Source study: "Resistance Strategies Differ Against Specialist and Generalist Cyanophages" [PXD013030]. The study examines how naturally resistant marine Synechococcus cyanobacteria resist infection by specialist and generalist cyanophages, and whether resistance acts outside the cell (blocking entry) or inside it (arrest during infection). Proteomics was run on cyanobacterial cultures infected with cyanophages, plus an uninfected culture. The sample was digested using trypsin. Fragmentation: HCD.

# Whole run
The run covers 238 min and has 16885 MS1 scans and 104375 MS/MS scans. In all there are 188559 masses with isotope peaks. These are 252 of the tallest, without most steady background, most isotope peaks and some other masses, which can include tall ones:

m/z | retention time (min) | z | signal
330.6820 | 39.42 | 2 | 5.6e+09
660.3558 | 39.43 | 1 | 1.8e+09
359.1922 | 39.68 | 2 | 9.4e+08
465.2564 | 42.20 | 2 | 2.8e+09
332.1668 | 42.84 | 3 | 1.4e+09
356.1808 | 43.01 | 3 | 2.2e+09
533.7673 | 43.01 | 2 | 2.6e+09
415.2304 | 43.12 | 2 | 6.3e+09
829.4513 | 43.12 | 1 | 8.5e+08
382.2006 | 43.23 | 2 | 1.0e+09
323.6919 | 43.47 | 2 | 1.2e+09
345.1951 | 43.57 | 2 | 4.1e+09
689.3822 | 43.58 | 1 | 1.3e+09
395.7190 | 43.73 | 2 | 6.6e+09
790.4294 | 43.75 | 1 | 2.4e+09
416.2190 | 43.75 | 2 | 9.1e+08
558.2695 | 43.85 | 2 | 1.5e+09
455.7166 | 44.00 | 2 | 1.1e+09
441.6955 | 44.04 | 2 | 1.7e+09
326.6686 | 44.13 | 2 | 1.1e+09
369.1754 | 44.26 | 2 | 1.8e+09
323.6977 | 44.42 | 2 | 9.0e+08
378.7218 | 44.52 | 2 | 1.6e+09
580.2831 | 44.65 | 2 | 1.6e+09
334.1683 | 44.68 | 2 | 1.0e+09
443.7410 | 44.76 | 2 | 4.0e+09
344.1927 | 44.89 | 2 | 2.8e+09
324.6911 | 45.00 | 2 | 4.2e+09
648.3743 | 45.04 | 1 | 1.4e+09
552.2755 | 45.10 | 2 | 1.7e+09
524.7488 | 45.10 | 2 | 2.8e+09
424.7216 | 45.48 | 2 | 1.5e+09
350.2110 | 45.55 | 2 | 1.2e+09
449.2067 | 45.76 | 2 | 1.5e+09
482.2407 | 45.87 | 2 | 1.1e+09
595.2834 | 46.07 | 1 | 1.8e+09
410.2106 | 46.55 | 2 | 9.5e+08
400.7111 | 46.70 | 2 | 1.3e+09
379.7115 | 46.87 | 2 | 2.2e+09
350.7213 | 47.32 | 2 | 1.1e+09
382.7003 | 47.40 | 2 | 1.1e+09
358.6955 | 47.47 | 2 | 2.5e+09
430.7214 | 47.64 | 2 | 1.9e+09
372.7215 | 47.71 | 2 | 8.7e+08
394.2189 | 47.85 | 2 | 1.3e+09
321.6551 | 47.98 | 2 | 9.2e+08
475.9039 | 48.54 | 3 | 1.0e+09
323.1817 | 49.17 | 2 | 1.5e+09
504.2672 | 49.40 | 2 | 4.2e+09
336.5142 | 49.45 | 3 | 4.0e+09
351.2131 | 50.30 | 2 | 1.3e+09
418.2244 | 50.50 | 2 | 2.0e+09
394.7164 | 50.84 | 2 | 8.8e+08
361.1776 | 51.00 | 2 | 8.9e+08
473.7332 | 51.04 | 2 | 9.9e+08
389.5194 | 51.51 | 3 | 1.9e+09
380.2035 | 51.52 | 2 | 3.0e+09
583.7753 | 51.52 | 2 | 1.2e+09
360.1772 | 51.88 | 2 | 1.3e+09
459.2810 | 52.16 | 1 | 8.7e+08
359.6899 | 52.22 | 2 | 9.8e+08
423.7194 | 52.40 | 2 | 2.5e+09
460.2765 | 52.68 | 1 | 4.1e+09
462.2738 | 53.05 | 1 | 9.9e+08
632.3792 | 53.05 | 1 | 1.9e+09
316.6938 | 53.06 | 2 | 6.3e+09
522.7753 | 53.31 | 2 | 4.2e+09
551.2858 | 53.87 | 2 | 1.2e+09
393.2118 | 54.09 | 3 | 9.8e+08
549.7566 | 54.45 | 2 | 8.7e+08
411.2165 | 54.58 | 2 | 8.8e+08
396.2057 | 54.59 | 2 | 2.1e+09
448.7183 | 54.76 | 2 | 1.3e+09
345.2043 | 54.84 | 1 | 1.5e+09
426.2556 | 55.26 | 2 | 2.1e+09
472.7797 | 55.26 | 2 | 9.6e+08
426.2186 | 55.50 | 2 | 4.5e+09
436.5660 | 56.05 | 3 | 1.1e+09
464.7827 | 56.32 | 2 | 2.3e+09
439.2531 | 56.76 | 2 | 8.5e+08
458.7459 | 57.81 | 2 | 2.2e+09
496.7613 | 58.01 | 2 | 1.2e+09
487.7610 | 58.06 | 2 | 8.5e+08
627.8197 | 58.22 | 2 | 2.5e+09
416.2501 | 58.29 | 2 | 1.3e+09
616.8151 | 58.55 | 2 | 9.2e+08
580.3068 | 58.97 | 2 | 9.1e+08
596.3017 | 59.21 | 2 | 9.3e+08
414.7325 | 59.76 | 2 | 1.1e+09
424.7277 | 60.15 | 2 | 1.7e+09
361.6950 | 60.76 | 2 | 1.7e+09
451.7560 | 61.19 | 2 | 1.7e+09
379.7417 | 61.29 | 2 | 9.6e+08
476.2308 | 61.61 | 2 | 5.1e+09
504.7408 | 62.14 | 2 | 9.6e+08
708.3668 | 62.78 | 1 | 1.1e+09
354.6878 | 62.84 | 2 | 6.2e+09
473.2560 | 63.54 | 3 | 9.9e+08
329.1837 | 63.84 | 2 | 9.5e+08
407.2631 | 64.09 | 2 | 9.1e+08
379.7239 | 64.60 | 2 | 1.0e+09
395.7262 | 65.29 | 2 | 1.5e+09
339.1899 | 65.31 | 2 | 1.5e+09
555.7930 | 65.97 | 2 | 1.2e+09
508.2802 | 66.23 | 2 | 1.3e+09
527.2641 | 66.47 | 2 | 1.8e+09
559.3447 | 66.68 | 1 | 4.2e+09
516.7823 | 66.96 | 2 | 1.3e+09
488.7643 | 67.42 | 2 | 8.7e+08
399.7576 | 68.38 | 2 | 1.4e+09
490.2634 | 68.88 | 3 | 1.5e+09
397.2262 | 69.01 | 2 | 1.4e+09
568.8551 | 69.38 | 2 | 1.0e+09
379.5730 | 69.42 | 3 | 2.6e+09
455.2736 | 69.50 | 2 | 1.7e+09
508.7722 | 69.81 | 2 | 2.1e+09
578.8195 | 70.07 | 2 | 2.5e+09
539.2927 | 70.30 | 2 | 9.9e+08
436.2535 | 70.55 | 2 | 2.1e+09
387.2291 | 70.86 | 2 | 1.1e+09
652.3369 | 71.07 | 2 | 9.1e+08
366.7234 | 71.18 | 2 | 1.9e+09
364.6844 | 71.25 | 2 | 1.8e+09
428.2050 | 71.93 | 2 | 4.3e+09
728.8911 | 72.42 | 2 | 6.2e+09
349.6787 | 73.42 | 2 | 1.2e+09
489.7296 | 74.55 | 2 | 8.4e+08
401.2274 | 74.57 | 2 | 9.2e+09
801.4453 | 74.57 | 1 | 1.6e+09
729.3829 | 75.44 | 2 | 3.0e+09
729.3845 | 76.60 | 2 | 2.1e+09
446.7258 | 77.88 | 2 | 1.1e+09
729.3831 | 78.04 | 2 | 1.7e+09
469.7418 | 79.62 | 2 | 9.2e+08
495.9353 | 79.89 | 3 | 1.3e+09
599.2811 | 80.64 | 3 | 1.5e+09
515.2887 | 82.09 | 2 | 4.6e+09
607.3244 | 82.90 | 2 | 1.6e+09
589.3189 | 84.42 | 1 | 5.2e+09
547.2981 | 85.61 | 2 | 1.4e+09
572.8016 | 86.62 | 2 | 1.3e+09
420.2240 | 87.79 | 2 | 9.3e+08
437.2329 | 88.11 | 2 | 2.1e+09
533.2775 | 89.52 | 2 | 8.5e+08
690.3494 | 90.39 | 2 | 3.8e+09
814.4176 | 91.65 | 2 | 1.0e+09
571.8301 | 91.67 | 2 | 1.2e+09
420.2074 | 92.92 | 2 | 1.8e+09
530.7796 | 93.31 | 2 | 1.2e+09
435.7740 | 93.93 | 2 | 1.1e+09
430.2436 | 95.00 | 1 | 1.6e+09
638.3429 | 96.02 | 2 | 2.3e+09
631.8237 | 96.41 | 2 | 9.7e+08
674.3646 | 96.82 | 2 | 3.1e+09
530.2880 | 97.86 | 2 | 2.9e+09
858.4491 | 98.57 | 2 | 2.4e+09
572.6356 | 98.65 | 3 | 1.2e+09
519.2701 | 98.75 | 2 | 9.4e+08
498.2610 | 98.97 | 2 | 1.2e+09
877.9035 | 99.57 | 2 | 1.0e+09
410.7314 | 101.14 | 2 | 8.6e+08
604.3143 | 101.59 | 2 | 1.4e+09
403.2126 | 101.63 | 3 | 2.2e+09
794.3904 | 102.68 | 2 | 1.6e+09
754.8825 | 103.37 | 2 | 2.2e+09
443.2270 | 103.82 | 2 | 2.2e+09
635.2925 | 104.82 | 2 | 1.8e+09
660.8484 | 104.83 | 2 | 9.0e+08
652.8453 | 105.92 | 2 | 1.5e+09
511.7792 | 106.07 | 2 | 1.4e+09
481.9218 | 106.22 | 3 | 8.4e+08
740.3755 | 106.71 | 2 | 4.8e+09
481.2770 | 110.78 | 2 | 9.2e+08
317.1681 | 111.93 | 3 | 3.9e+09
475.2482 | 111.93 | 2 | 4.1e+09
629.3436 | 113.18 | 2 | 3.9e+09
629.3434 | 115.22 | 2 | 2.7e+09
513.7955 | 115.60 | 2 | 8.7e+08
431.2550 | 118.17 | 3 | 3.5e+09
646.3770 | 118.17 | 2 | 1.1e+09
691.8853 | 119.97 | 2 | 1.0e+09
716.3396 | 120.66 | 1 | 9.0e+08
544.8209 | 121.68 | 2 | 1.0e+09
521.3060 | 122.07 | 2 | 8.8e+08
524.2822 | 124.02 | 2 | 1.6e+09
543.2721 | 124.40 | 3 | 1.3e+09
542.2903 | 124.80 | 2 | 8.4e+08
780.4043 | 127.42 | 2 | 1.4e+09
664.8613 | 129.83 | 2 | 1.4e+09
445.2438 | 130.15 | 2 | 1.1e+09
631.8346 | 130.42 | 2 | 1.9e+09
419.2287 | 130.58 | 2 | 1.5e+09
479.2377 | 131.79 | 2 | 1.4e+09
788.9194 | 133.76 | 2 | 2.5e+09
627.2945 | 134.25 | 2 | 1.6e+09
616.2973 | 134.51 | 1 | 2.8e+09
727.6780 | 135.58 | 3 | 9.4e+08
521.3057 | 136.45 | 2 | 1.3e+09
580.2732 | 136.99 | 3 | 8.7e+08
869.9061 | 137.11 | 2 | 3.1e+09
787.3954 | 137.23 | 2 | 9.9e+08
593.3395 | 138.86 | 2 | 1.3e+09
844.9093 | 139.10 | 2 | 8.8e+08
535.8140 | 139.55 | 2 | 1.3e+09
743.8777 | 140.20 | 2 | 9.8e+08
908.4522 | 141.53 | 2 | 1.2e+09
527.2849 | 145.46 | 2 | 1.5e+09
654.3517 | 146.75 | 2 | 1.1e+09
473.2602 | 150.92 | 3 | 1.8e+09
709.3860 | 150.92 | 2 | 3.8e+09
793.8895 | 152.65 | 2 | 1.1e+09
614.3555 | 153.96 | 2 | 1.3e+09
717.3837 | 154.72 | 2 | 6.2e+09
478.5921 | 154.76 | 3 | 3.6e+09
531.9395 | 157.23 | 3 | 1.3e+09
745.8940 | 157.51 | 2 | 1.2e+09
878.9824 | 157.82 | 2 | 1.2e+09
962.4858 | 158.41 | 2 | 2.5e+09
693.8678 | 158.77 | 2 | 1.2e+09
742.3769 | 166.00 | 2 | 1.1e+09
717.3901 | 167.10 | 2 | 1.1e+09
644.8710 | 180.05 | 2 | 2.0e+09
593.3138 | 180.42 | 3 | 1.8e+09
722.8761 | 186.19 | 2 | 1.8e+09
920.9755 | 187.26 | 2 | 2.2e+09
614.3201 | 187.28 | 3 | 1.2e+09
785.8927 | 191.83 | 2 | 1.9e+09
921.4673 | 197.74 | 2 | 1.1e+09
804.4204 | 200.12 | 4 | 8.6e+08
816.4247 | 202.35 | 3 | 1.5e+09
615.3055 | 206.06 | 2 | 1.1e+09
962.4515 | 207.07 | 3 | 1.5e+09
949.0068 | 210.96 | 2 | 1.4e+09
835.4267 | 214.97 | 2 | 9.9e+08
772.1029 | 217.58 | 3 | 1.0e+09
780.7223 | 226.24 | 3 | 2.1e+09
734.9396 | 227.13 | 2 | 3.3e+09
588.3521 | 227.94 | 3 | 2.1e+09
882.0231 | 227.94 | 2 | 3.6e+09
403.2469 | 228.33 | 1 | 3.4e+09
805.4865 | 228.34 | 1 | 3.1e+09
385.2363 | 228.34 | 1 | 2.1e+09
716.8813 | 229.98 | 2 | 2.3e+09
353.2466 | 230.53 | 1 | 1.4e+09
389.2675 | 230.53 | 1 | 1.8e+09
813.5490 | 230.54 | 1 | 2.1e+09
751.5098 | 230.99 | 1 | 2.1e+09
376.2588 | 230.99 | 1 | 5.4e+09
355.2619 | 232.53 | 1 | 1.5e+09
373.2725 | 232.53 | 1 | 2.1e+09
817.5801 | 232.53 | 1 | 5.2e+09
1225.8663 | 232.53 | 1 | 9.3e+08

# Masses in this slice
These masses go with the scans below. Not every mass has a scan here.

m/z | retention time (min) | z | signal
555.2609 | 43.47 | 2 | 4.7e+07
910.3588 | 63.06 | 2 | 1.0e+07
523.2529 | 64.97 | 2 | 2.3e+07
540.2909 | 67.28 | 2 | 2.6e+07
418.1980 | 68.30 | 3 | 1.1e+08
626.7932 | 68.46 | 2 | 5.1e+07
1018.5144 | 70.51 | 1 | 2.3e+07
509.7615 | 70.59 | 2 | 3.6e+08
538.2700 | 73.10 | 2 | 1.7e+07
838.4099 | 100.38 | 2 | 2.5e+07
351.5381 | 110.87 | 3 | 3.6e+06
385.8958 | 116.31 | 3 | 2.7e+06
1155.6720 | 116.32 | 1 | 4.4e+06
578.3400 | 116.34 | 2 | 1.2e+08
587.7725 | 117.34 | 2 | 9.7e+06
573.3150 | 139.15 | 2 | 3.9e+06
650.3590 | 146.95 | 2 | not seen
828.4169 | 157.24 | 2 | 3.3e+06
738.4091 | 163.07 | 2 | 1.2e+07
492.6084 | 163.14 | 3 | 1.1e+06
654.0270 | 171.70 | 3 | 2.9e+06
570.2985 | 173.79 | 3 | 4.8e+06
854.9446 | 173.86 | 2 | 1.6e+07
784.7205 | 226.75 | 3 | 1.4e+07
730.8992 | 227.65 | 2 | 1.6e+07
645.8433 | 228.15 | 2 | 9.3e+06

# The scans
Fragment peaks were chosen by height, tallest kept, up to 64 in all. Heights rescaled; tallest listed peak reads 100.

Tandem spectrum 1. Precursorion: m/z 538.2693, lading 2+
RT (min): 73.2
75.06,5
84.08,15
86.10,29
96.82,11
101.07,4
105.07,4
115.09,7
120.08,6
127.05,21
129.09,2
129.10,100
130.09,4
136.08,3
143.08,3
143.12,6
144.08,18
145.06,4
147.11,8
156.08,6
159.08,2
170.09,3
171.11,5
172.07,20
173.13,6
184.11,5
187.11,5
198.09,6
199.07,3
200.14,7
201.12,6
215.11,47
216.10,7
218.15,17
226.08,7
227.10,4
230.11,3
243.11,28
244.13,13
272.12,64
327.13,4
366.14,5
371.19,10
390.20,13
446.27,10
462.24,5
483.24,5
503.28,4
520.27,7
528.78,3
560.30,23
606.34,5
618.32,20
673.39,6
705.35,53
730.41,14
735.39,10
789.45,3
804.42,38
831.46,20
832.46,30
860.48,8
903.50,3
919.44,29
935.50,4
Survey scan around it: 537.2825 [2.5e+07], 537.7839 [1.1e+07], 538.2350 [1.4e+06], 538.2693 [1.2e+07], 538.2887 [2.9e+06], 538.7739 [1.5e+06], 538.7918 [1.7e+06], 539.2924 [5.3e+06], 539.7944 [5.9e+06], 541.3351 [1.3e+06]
Possible identities:
#1 (cam)-VDVSGDTIGR (strong, 85%)
Peak assignments: 86.10 imm(L/I) | 127.05 internal SG-H2O | 129.10 a1 | 143.12 internal IG-CO | 145.06 internal SG | 171.11 internal IG | 187.11 internal VS | 215.11 y2-NH3 | 244.13 a2 | 272.12 b2 | 371.19 b3 | 446.27 y4 | 618.32 y6 | 705.35 y7 | 804.42 y8 | 919.44 y9

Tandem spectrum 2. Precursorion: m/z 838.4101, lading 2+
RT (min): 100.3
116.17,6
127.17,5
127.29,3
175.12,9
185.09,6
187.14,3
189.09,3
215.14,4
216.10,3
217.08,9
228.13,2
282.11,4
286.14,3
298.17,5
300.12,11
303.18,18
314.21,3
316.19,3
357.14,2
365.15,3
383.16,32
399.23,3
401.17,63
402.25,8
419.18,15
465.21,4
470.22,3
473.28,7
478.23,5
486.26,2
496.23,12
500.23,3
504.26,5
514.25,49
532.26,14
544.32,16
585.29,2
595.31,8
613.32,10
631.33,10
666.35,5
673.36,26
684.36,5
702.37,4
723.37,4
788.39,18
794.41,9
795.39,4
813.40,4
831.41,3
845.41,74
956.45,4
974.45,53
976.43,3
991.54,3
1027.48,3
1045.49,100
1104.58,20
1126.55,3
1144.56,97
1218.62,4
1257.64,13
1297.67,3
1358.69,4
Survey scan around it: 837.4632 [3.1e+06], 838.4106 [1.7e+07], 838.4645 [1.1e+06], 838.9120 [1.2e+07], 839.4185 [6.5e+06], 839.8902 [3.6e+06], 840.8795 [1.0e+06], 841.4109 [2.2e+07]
Possible identities:
#1 DTTTIVAEGN(deam)EAAVGAR (very strong, 99%)
Peak assignments: 175.12 y1 | 187.14 internal TI-CO | 189.09 a2 | 215.14 internal TI | 217.08 b2 | 228.13 internal AVG | 298.17 internal TTI-H2O | 300.12 b3-H2O | 303.18 y3 | 314.21 internal TIV | 316.19 internal TTI | 401.17 b4-H2O | 402.25 y4 | 419.18 b4 | 473.28 y5 | 504.26 a5 | 514.25 b5-H2O | 532.26 b5 | 544.32 y6 | 613.32 b6-H2O | 631.33 b6 | 673.36 y7 | 684.36 b7-H2O | 702.37 b7 | 788.39 y8 | 813.40 b8-H2O | 831.41 b8 | 845.41 y9 | 956.45 y10-H2O | 974.45 y10 | 1027.48 y11-H2O | 1045.49 y11 | 1126.55 y12-H2O | 1144.56 y12 | 1257.64 y13 | 1358.69 y14

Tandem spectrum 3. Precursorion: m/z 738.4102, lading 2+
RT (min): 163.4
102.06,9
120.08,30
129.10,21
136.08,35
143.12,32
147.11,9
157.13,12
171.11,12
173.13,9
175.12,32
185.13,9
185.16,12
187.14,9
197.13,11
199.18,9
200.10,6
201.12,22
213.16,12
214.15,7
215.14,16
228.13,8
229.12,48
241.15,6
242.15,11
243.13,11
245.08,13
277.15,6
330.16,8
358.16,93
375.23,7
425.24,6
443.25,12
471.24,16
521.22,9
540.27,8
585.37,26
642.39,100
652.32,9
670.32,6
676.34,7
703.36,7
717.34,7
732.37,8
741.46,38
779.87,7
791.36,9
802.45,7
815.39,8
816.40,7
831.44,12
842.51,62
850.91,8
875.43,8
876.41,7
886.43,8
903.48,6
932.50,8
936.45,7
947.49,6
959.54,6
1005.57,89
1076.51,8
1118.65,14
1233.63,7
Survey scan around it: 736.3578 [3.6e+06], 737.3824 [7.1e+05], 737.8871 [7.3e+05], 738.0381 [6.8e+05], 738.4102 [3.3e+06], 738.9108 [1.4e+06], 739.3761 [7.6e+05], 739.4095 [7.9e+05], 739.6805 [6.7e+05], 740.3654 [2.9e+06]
Possible identities:
#1 LDEIYTVGPITVR (very strong, 99%)
Peak assignments: 102.06 imm(E) | 136.08 imm(Y) | 175.12 y1 | 187.14 internal IT-CO | 197.13 internal IT-H2O | 201.12 a2 | 215.14 internal IT | 229.12 b2 | 243.13 internal EI | 245.08 internal DE | 277.15 internal IY | 330.16 a3 | 358.16 b3 | 375.23 y3 | 471.24 b4 | 521.22 internal DEIY | 585.37 y5 | 642.39 y6 | 741.46 y7 | 842.51 y8 | 1005.57 y9 | 1118.65 y10

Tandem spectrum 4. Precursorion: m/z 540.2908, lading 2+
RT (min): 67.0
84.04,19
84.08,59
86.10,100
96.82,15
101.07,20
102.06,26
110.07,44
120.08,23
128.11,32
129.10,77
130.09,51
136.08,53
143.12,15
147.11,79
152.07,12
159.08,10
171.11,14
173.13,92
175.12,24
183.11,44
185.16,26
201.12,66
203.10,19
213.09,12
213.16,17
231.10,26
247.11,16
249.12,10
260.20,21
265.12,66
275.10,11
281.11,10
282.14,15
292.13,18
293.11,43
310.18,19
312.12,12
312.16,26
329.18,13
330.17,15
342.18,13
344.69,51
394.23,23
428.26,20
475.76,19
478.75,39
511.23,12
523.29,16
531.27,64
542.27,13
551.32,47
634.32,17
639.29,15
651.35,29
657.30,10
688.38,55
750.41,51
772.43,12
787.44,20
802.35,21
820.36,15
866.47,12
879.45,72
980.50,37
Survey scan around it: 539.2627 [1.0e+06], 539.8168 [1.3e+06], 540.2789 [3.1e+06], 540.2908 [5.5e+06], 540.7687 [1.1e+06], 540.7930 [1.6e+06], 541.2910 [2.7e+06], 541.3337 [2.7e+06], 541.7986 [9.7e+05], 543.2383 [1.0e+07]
Possible identities:
#1 VTEVQNVYK (very strong, 99%)
Peak assignments: 84.04 imm(E-H2O) | 84.08 imm(K-NH3) | 101.07 imm(Q) | 102.06 imm(E) | 129.10 y1-H2O | 130.09 y1-NH3 | 136.08 imm(Y) | 147.11 y1 | 173.13 a2 | 183.11 b2-H2O | 201.12 b2 | 310.18 y2 | 312.16 b3-H2O | 330.17 b3 | 342.18 internal VQN | 523.29 y4 | 634.32 y5-NH3 | 651.35 y5 | 750.41 y6 | 879.45 y7 | 980.50 y8

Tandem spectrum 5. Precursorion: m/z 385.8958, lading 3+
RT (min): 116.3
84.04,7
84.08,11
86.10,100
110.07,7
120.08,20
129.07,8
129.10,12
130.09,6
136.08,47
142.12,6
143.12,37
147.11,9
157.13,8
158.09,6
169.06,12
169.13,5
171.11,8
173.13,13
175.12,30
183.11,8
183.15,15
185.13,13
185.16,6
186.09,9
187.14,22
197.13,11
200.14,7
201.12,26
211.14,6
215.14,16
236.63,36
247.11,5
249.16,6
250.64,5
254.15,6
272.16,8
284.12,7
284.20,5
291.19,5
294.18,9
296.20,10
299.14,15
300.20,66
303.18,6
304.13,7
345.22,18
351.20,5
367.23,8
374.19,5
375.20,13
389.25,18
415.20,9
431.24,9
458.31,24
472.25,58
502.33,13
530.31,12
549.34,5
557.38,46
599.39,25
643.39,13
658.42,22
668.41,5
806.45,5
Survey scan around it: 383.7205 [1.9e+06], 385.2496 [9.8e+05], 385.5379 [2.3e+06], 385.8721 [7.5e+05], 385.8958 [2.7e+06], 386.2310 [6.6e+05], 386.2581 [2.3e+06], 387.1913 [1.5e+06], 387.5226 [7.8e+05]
Possible identities:
#1 LAVTVTVPAER (very strong, 99%)
Peak assignments: 84.04 imm(E-H2O) | 86.10 imm(L/I) | 157.13 a2 | 158.09 y1-NH3 | 175.12 y1 | 185.13 b2 | 236.63 y4++ | 254.15 internal AVT-H2O | 272.16 internal AVT | 367.23 b4-H2O | 375.20 y3 | 472.25 y4

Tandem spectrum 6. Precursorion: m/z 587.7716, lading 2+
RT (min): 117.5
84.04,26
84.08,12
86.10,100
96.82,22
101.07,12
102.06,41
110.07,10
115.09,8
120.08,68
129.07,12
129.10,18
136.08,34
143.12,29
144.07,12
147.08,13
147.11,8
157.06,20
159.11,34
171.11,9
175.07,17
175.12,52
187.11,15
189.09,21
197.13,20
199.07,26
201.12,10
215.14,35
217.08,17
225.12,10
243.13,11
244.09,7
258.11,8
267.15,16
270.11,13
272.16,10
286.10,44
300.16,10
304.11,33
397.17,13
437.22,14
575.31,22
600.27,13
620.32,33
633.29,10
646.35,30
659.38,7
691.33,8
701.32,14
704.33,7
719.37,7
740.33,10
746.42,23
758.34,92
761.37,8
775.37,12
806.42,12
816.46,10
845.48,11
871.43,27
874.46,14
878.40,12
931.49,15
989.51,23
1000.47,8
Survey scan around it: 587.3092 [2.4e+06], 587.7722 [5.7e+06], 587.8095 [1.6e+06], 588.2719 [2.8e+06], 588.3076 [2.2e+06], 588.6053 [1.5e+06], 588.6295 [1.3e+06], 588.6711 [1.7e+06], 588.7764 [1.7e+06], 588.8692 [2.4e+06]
Possible identities:
#1 SSEIGTYFDR (very strong, 99%)
Peak assignments: 84.04 imm(E-H2O) | 86.10 imm(L/I) | 102.06 imm(E) | 120.08 imm(F) | 136.08 imm(Y) | 143.12 internal IG-CO | 147.08 a2 | 157.06 b2-H2O | 171.11 internal IG | 175.07 b2 | 175.12 y1 | 189.09 internal SE-CO | 199.07 internal SE-H2O | 215.14 internal EI-CO | 217.08 internal SE | 225.12 internal EI-H2O | 243.13 internal EI | 272.16 internal IGT | 286.10 b3-H2O | 300.16 internal EIG | 304.11 b3 | 437.22 y3 | 600.27 y4 | 701.32 y5 | 740.33 y6-H2O | 758.34 y6 | 871.43 y7 | 1000.47 y8

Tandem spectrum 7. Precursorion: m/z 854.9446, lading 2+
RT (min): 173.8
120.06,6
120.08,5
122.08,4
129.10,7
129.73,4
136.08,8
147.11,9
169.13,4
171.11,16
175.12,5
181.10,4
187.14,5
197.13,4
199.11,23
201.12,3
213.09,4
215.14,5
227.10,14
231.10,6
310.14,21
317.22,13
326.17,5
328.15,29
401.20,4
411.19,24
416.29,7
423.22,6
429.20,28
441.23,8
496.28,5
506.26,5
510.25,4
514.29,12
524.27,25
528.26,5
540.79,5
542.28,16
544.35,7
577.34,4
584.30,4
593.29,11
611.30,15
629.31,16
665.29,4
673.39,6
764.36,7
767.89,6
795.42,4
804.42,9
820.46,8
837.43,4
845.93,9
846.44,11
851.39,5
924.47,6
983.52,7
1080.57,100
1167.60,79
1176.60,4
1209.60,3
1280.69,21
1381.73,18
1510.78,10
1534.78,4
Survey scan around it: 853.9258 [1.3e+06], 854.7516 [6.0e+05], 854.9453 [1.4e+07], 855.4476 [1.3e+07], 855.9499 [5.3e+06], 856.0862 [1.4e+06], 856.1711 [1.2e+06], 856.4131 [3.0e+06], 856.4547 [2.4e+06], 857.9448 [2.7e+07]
Possible identities:
#1 TPETLSPYFEQVGLK (very strong, 99%)
Peak assignments: 120.08 imm(F) | 129.10 y1-H2O | 136.08 imm(Y) | 147.11 y1 | 171.11 a2 | 181.10 b2-H2O | 187.14 internal TL-CO | 197.13 internal TL-H2O | 199.11 b2 | 201.12 internal LS | 213.09 internal ET-H2O | 215.14 internal TL | 227.10 internal PE | 231.10 internal ET | 310.14 b3-H2O | 317.22 y3 | 328.15 b3 | 401.20 a4 | 411.19 b4-H2O | 416.29 y4 | 429.20 b4 | 441.23 internal PETL | 514.29 a5 | 524.27 b5-H2O | 528.26 internal PETLS | 540.79 y9++ | 542.28 b5 | 544.35 y5 | 611.30 b6-H2O | 629.31 b6 | 665.29 internal PYFEQ | 673.39 y6 | 764.36 internal PYFEQV | 795.42 y14-H2O++ | 804.42 y14++ | 820.46 y7 | 845.93 parent-H2O++ | 846.44 parent-NH3++ | 983.52 y8 | 1080.57 y9 | 1167.60 y10 | 1280.69 y11 | 1381.73 y12 | 1510.78 y13

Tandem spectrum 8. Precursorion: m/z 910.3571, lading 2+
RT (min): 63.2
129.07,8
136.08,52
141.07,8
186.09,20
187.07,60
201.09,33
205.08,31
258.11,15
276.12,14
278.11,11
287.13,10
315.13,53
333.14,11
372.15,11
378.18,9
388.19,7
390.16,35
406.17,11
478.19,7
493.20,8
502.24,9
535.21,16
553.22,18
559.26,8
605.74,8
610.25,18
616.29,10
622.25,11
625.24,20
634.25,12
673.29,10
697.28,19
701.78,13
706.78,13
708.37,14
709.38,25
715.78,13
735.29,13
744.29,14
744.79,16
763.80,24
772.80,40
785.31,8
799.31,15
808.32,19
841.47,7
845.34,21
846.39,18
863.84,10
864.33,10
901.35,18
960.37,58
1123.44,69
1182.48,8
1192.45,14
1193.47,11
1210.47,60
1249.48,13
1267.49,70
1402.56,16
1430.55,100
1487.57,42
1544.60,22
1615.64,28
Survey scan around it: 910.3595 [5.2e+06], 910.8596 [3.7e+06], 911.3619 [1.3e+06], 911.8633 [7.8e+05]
Possible identities:
#1 RGSSGGGGGGDDYSGYGGAEG (very strong, 99%)
Peak assignments: 129.07 internal GA | 136.08 imm(Y) | 186.09 internal GGA | 187.07 y2-H2O | 201.09 internal AE | 205.08 y2 | 258.11 y3-H2O | 276.12 y3 | 278.11 internal GYG | 315.13 y4-H2O | 333.14 y4 | 372.15 y5-H2O | 388.19 b4 | 390.16 y5 | 502.24 b6 | 535.21 y6-H2O | 553.22 y6 | 559.26 b7 | 605.74 b14++ | 610.25 y7 | 625.24 b15-H2O++ | 634.25 b15++ | 697.28 y8 | 706.78 b16-H2O++ | 715.78 b16++ | 735.29 b17-H2O++ | 744.29 b17++ | 744.79 b17++ isotope | 763.80 b18-H2O++ | 772.80 b18++ | 799.31 b19-H2O++ | 808.32 b19++ | 845.34 b11 | 863.84 b20-H2O++ | 864.33 b20-NH3++ | 901.35 parent-H2O++ | 960.37 b12 | 1123.44 b13 | 1182.48 a14 | 1192.45 b14-H2O | 1210.47 b14 | 1249.48 b15-H2O | 1267.49 b15 | 1402.56 a16 | 1430.55 b16 | 1487.57 b17 | 1544.60 b18 | 1615.64 b19

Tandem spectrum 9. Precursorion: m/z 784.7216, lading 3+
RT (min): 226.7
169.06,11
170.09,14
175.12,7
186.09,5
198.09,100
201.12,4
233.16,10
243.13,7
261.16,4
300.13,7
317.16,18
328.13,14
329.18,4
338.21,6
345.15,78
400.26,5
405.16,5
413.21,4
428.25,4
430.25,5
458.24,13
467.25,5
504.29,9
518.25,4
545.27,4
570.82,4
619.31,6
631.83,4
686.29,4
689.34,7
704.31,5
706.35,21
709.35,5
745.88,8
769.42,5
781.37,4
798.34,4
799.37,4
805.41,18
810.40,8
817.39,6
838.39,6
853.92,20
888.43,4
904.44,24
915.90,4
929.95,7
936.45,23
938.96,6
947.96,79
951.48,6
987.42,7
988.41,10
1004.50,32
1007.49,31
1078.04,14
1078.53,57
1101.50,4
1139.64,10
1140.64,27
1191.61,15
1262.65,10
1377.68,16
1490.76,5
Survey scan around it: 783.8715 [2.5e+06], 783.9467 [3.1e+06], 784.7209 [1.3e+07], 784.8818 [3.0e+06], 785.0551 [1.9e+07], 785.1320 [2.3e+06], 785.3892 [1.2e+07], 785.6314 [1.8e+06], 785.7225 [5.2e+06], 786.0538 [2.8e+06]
Possible identities:
#1 ITVDLDGFEVAM(ox)EEQRQRAK via the M+1 peak (very weak, 25%)
Peak assignments: 201.12 y2-NH3 | 631.83 y10++ | 745.88 y12++ | 810.40 y13-H2O++ | 1191.61 y9 | 1262.65 y10 | 1490.76 y12

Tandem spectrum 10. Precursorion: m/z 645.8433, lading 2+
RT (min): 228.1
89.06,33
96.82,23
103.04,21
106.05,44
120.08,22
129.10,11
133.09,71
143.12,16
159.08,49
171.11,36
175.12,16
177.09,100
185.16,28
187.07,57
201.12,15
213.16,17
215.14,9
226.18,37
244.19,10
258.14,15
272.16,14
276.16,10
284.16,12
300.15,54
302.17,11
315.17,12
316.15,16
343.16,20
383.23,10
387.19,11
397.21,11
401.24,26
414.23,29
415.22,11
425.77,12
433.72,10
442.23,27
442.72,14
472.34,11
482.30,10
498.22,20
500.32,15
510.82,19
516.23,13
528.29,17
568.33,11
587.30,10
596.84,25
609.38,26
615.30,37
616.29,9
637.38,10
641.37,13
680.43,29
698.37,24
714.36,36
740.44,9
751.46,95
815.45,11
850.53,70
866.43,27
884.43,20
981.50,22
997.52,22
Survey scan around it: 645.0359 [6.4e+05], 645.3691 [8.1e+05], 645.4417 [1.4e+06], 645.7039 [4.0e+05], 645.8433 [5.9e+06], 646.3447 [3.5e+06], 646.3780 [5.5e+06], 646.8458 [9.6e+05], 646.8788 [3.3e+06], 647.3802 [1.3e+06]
Possible identities:
#1 DAISEVVSTLVAS (very strong, 99%)
Peak assignments: 106.05 y1 | 159.08 a2 | 177.09 y2 | 187.07 b2 | 258.14 y3-H2O | 272.16 a3 | 276.16 y3 | 284.16 internal STL-H2O | 300.15 b3 | 302.17 internal STL | 316.15 internal SEV | 387.19 b4 | 401.24 internal VSTL | 415.22 internal SEVV | 498.22 b5-H2O | 516.23 b5 | 615.30 b6 | 714.36 b7 | 884.43 b9-H2O | 997.52 b10-H2O

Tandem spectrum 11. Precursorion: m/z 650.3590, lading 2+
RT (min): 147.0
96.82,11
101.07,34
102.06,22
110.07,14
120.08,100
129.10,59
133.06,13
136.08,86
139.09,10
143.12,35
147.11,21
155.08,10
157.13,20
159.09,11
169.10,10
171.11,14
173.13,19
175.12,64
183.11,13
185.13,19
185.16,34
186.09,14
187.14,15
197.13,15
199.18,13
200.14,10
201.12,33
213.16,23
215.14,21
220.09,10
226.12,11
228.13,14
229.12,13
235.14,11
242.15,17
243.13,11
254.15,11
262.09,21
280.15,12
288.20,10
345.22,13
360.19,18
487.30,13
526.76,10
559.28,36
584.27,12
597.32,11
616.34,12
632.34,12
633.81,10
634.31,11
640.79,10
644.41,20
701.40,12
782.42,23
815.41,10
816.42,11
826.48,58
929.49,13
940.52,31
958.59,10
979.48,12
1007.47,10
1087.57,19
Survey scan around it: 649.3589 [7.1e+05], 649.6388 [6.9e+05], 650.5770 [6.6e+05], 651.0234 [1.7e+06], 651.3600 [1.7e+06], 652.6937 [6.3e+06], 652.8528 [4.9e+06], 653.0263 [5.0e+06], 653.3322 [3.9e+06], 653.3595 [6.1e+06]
Possible identities:
#1 LVM(ox)NPLEAAGLR (very strong, 99%)
Peak assignments: 102.06 imm(E) | 175.12 y1 | 185.16 a2 | 213.16 b2 | 242.15 internal AGL | 288.20 y2 | 345.22 y3 | 360.19 b3 | 487.30 y5 | 616.34 y6 | 826.48 y8 | 940.52 y9

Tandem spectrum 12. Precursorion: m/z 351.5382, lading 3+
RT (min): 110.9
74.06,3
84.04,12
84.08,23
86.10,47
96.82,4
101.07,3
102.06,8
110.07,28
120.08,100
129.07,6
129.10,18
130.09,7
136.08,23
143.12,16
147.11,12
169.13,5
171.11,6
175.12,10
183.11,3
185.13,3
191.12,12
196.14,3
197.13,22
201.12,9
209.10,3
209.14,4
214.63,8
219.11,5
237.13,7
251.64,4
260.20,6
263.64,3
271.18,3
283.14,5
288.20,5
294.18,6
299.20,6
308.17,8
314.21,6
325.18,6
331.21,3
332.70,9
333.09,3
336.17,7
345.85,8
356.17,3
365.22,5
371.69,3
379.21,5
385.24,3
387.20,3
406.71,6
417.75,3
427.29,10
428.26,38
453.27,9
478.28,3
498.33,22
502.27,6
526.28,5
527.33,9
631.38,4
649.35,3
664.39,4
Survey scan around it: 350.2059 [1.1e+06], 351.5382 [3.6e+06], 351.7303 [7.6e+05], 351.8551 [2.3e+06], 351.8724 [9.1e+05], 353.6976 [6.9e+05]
Possible identities:
#1 FAGIHVPVGR (very strong, 99%)
Peak assignments: 86.10 imm(L/I) | 101.07 internal AG-CO | 110.07 imm(H) | 120.08 imm(F) | 129.07 internal AG | 143.12 internal GI-CO | 169.13 internal VP-CO | 171.11 internal GI | 175.12 y1 | 191.12 a2 | 197.13 internal VP | 209.14 internal HV-CO | 214.63 y4++ | 219.11 b2 | 237.13 internal HV | 263.64 b5++ | 308.17 internal GIH | 331.21 y3 | 332.70 y6++ | 379.21 internal AGIH | 417.75 y8++ | 428.26 y4 | 453.27 y9++ | 526.28 b5 | 527.33 y5 | 664.39 y6

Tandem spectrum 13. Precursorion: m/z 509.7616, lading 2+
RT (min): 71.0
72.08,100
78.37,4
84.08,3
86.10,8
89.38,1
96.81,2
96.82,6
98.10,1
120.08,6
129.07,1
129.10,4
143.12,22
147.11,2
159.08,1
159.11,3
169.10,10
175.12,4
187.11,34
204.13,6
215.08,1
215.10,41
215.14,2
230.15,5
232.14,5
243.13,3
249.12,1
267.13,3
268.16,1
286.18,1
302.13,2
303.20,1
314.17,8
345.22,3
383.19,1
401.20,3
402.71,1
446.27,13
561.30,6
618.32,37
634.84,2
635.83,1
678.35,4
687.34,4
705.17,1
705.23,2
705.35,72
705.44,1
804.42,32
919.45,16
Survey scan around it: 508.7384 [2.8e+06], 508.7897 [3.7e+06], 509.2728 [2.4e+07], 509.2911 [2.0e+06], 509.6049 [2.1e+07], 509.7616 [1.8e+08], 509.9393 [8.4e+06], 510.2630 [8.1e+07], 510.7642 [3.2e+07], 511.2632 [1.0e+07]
Compared with scan 1, this peptide measures about 57.02 Da lighter. Shared peaks include scan 1's y4, y6, y7, y8 and y9. Shifted by that mass: that scan's b2 to 215.10, b3 to 314.17.
Possible identities:
#1 VDVSGDTIGR (very strong, 99%)
Peak assignments: 72.08 imm(V) | 86.10 imm(L/I) | 175.12 y1 | 187.11 a2 | 215.10 b2 | 232.14 y2 | 286.18 a3 | 302.13 internal DVS | 314.17 b3 | 345.22 y3 | 383.19 b4-H2O | 401.20 b4 | 402.71 y8++ | 446.27 y4 | 561.30 y5 | 618.32 y6 | 687.34 y7-H2O | 705.35 y7 | 804.42 y8 | 919.45 y9

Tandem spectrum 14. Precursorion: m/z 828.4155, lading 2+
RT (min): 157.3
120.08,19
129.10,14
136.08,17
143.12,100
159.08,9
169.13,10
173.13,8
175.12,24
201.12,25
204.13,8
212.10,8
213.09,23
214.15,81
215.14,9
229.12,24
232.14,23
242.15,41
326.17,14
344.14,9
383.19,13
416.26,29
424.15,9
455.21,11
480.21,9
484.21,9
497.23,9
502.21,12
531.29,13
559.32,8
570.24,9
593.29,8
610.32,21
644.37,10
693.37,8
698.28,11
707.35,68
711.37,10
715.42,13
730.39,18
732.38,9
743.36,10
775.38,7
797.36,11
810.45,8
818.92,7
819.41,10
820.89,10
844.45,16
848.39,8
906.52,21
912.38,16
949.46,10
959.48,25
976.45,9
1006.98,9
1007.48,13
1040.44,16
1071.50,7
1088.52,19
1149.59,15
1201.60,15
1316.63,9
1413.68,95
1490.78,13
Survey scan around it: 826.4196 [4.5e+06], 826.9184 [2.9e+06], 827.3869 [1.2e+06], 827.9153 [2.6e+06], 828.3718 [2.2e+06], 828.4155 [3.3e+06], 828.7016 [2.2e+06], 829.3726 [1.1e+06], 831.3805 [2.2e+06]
Possible identities: not identified

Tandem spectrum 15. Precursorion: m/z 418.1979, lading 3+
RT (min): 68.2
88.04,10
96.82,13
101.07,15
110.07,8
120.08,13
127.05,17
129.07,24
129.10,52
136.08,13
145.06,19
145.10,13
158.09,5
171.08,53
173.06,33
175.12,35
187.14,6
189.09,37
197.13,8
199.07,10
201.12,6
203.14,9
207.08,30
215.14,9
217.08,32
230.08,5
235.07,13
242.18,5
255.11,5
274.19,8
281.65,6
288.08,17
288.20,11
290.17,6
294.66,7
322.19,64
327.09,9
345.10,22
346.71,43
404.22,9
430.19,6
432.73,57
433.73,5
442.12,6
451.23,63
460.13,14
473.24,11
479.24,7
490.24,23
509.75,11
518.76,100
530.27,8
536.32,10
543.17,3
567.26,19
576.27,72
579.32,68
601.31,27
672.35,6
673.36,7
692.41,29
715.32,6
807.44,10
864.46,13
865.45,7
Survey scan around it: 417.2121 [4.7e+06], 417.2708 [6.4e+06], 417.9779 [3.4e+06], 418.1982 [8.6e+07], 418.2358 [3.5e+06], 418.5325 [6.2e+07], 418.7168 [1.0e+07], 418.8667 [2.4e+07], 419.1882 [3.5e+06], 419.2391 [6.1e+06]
Possible identities:
#1 TDGDGDIKEFR (very strong, 99%)
Peak assignments: 88.04 imm(D) | 120.08 imm(F) | 145.06 internal DG-CO | 158.09 y1-NH3 | 173.06 internal DG | 175.12 y1 | 189.09 a2 | 199.07 b2-H2O | 217.08 b2 | 230.08 internal GDG | 242.18 internal IK | 281.65 y4-NH3++ | 288.08 internal DGD | 290.17 y4++ | 322.19 y2 | 345.10 internal DGDG | 346.71 y5++ | 404.22 y6++ | 432.73 y7++ | 451.23 y3 | 490.24 y8++ | 509.75 y9-H2O++ | 518.76 y9++ | 543.17 b6-H2O | 567.26 y10-H2O++ | 576.27 y10++ | 579.32 y4 | 692.41 y5 | 807.44 y6 | 864.46 y7

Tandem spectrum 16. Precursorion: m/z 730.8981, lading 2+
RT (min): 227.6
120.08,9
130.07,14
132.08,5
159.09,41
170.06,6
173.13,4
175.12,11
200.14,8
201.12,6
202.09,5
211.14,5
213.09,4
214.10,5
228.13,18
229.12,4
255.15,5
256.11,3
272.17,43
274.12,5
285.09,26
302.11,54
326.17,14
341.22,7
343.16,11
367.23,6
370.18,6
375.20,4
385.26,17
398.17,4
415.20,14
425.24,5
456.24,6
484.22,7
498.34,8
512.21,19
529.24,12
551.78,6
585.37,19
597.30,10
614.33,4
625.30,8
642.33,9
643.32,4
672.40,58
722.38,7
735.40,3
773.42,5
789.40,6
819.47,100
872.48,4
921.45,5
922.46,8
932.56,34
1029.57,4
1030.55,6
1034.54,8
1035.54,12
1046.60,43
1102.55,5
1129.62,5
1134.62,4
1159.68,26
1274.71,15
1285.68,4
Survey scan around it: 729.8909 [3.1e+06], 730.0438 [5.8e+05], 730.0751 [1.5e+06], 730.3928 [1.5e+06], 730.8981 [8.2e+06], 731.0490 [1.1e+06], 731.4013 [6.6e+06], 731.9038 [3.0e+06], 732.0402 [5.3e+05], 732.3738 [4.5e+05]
Possible identities:
#1 WDLNLFSSLLPR (very strong, 99%)
Peak assignments: 120.08 imm(F) | 159.09 imm(W) | 173.13 internal SL-CO | 175.12 y1 | 200.14 internal LN-CO | 201.12 internal SL | 211.14 internal LP | 228.13 internal LN | 229.12 internal DL | 255.15 y2-NH3 | 272.17 y2 | 274.12 a2 | 302.11 b2 | 341.22 internal LNL | 343.16 internal DLN | 375.20 internal NLF | 385.26 y3 | 415.20 b3 | 456.24 internal DLNL | 498.34 y4 | 512.21 b4-NH3 | 529.24 b4 | 585.37 y5 | 614.33 a5 | 625.30 b5-NH3 | 642.33 b5 | 672.40 y6 | 722.38 parent-NH3++ | 819.47 y7 | 932.56 y8 | 1029.57 y9-NH3 | 1046.60 y9 | 1159.68 y10 | 1274.71 y11

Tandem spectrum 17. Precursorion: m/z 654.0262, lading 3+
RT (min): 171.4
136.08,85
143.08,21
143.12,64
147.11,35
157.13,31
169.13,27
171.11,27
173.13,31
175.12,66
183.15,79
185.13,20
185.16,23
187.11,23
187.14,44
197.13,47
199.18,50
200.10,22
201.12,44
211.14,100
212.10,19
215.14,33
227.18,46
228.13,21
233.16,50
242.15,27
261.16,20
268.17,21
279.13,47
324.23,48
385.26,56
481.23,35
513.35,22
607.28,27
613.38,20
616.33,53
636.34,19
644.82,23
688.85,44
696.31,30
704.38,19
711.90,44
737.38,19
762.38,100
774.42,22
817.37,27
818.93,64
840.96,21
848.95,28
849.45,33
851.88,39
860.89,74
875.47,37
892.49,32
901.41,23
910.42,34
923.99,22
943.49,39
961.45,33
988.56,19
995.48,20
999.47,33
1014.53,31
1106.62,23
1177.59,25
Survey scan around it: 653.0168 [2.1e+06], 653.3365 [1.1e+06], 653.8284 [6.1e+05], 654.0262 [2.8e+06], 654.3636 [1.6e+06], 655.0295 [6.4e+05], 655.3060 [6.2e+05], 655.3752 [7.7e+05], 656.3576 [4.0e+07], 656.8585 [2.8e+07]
Possible identities:
#1 IPLIFAQYASNNDKPIR (very strong, 99%)
Peak assignments: 136.08 imm(Y) | 175.12 y1 | 183.15 a2 | 211.14 b2 | 324.23 b3 | 385.26 y3 | 513.35 y4 | 616.33 y16+++ | 688.85 y12++ | 762.38 y13++ | 818.93 y14++ | 875.47 y15++ | 923.99 y16++ | 943.49 y8 | 1014.53 y9 | 1177.59 y10

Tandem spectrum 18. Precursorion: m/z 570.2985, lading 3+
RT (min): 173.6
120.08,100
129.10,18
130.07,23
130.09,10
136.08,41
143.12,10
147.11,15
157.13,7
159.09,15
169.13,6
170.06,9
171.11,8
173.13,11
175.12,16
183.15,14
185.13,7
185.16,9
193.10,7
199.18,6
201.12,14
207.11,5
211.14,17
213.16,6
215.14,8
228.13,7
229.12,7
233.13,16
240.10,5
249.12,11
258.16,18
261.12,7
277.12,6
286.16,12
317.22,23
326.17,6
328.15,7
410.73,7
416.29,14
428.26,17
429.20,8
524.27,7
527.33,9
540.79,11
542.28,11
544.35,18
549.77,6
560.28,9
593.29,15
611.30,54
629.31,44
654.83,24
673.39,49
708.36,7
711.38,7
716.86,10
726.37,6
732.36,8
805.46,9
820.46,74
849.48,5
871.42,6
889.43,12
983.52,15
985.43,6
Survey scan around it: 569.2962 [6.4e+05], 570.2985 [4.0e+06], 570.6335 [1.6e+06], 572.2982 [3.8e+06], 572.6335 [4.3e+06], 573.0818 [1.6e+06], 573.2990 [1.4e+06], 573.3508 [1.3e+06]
Same neutral mass as scan 7, in a different charge state and at about the same time. Shared peaks include that scan's y1, y3, y4, y5, y6, y7, y8 and y9++.
Possible identities:
#1 TPETLSPYFEQVGLK (very strong, 98%)
Peak assignments: 120.08 imm(F) | 129.10 y1-H2O | 130.09 y1-NH3 | 136.08 imm(Y) | 147.11 y1 | 171.11 a2 | 173.13 internal LS-CO | 201.12 internal LS | 215.14 internal TL | 228.13 internal QV | 233.13 internal PY-CO | 249.12 internal FE-CO | 261.12 internal PY | 277.12 internal FE | 317.22 y3 | 328.15 b3 | 410.73 y7++ | 416.29 y4 | 429.20 b4 | 524.27 b5-H2O | 540.79 y9++ | 542.28 b5 | 544.35 y5 | 611.30 b6-H2O | 629.31 b6 | 673.39 y6 | 708.36 b7-H2O | 726.37 b7 | 820.46 y7 | 871.42 b8-H2O | 889.43 b8 | 983.52 y8

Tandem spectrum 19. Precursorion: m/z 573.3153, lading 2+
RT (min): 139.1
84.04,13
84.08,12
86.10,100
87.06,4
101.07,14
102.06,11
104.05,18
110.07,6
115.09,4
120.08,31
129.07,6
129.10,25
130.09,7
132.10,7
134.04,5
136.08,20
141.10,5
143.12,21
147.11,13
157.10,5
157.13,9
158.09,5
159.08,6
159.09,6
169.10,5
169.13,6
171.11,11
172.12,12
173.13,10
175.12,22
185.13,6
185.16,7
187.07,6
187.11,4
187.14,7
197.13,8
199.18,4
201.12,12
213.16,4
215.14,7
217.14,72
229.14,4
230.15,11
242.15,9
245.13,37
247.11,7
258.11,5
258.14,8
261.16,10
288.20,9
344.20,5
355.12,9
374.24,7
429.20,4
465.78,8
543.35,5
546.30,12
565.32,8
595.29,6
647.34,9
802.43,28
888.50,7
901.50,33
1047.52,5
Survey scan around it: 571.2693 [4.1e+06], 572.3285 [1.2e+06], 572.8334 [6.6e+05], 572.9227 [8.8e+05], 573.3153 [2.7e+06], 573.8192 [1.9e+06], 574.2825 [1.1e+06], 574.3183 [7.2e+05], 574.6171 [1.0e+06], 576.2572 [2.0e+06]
Possible identities:
#1 MLVGEELLNK (very strong, 99%)
Peak assignments: 84.04 imm(E-H2O) | 84.08 imm(K-NH3) | 86.10 imm(L/I) | 87.06 imm(N) | 102.06 imm(E) | 104.05 imm(M) | 129.10 y1-H2O | 130.09 y1-NH3 | 147.11 y1 | 157.10 internal VG | 159.08 internal GE-CO | 185.16 internal LV-CO | 187.07 internal GE | 213.16 internal LV | 217.14 a2 | 245.13 b2 | 261.16 y2 | 344.20 b3 | 374.24 y3 | 429.20 internal GEEL | 802.43 y7 | 901.50 y8

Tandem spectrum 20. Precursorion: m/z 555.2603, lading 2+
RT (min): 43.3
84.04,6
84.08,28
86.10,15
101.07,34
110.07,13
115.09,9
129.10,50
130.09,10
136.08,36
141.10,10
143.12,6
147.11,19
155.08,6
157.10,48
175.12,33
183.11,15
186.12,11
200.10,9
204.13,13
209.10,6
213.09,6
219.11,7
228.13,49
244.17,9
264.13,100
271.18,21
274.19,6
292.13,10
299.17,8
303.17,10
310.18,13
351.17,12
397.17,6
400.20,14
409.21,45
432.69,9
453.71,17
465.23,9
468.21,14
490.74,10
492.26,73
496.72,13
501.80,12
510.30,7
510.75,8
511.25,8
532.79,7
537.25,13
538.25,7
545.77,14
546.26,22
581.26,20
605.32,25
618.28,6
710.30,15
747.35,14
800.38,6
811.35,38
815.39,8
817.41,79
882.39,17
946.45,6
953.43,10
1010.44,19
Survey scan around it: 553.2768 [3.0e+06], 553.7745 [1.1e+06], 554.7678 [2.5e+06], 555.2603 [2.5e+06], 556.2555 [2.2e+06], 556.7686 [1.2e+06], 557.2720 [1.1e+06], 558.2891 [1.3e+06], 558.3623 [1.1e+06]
Possible identities:
#1 VGAATETE(cam)M(ox)K (weak, 55%)
#2 VGAATETEM(ox)K(cam) (very weak, 20%)
Peak assignments (top candidate): 84.04 imm(E-H2O) | 84.08 imm(K-NH3) | 129.10 a2 | 130.09 y1-NH3 | 147.11 y1 | 157.10 b2 | 200.10 internal GAA | 228.13 b3 | 271.18 a4 | 299.17 b4 | 397.17 y6-H2O++ | 432.69 y7-H2O++ | 468.21 y8-H2O++ | 496.72 y9-H2O++ | 511.25 b6-H2O | 546.26 parent-H2O++ | 581.26 y4 | 710.30 y5 | 747.35 y6-CH4SO | 811.35 y6 | 882.39 y7 | 946.45 y9-CH4SO | 953.43 y8 | 1010.44 y9

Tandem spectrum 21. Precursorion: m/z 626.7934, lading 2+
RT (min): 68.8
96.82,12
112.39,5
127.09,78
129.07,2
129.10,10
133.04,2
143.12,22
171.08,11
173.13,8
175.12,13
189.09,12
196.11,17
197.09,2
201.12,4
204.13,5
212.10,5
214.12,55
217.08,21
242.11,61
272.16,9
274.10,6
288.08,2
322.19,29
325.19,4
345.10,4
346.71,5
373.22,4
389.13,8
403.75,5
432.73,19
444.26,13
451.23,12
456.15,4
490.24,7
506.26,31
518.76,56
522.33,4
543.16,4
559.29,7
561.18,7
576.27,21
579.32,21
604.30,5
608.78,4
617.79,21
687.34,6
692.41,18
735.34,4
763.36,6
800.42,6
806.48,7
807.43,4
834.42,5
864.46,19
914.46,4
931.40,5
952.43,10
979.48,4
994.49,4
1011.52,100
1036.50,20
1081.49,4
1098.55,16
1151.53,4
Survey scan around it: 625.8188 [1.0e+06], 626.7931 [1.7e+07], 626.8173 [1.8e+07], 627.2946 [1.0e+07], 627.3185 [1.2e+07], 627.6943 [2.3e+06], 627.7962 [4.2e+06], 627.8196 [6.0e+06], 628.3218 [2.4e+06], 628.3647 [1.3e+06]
Same neutral mass as scan 15, in a different charge state. Shared peaks include that scan's y5, y5++, y6, y7, y7++, y8++, y9++ and y10++.
Possible identities:
#1 TDGDGDIKEFR (very strong, 99%)
Peak assignments: 175.12 y1 | 189.09 a2 | 217.08 b2 | 274.10 b3 | 288.08 internal DGD | 322.19 y2 | 345.10 internal DGDG | 346.71 y5++ | 389.13 b4 | 432.73 y7++ | 451.23 y3 | 490.24 y8++ | 518.76 y9++ | 543.16 b6-H2O | 561.18 b6 | 576.27 y10++ | 579.32 y4 | 617.79 parent-H2O++ | 692.41 y5 | 807.43 y6 | 864.46 y7 | 931.40 b9 | 979.48 y8 | 1036.50 y9 | 1151.53 y10

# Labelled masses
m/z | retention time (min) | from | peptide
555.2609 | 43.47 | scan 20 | VGAATETE(cam)M(ox)K (uncertain)
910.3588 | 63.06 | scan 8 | RGSSGGGGGGDDYSGYGGAEG
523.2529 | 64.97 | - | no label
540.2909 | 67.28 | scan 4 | VTEVQNVYK
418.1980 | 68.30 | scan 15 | TDGDGDIKEFR
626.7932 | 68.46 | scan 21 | TDGDGDIKEFR
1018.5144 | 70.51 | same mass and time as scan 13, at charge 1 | VDVSGDTIGR
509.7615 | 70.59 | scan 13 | VDVSGDTIGR
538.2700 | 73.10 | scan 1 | (cam)-VDVSGDTIGR
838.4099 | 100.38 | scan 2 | DTTTIVAEGN(deam)EAAVGAR
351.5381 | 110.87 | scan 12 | FAGIHVPVGR
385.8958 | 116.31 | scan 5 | LAVTVTVPAER
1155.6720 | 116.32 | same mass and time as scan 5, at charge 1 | LAVTVTVPAER
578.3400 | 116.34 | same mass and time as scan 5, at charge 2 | LAVTVTVPAER
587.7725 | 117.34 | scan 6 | SSEIGTYFDR
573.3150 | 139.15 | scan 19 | MLVGEELLNK
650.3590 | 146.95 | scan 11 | LVM(ox)NPLEAAGLR
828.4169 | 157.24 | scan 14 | no label
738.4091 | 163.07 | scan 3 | LDEIYTVGPITVR
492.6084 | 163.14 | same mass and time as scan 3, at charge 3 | LDEIYTVGPITVR
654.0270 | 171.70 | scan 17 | IPLIFAQYASNNDKPIR
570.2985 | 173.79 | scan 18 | TPETLSPYFEQVGLK
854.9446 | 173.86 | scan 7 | TPETLSPYFEQVGLK
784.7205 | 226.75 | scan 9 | ITVDLDGFEVAM(ox)EEQRQRAK via the M+1 peak (only a guess)
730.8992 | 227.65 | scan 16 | WDLNLFSSLLPR
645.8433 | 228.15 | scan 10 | DAISEVVSTLVAS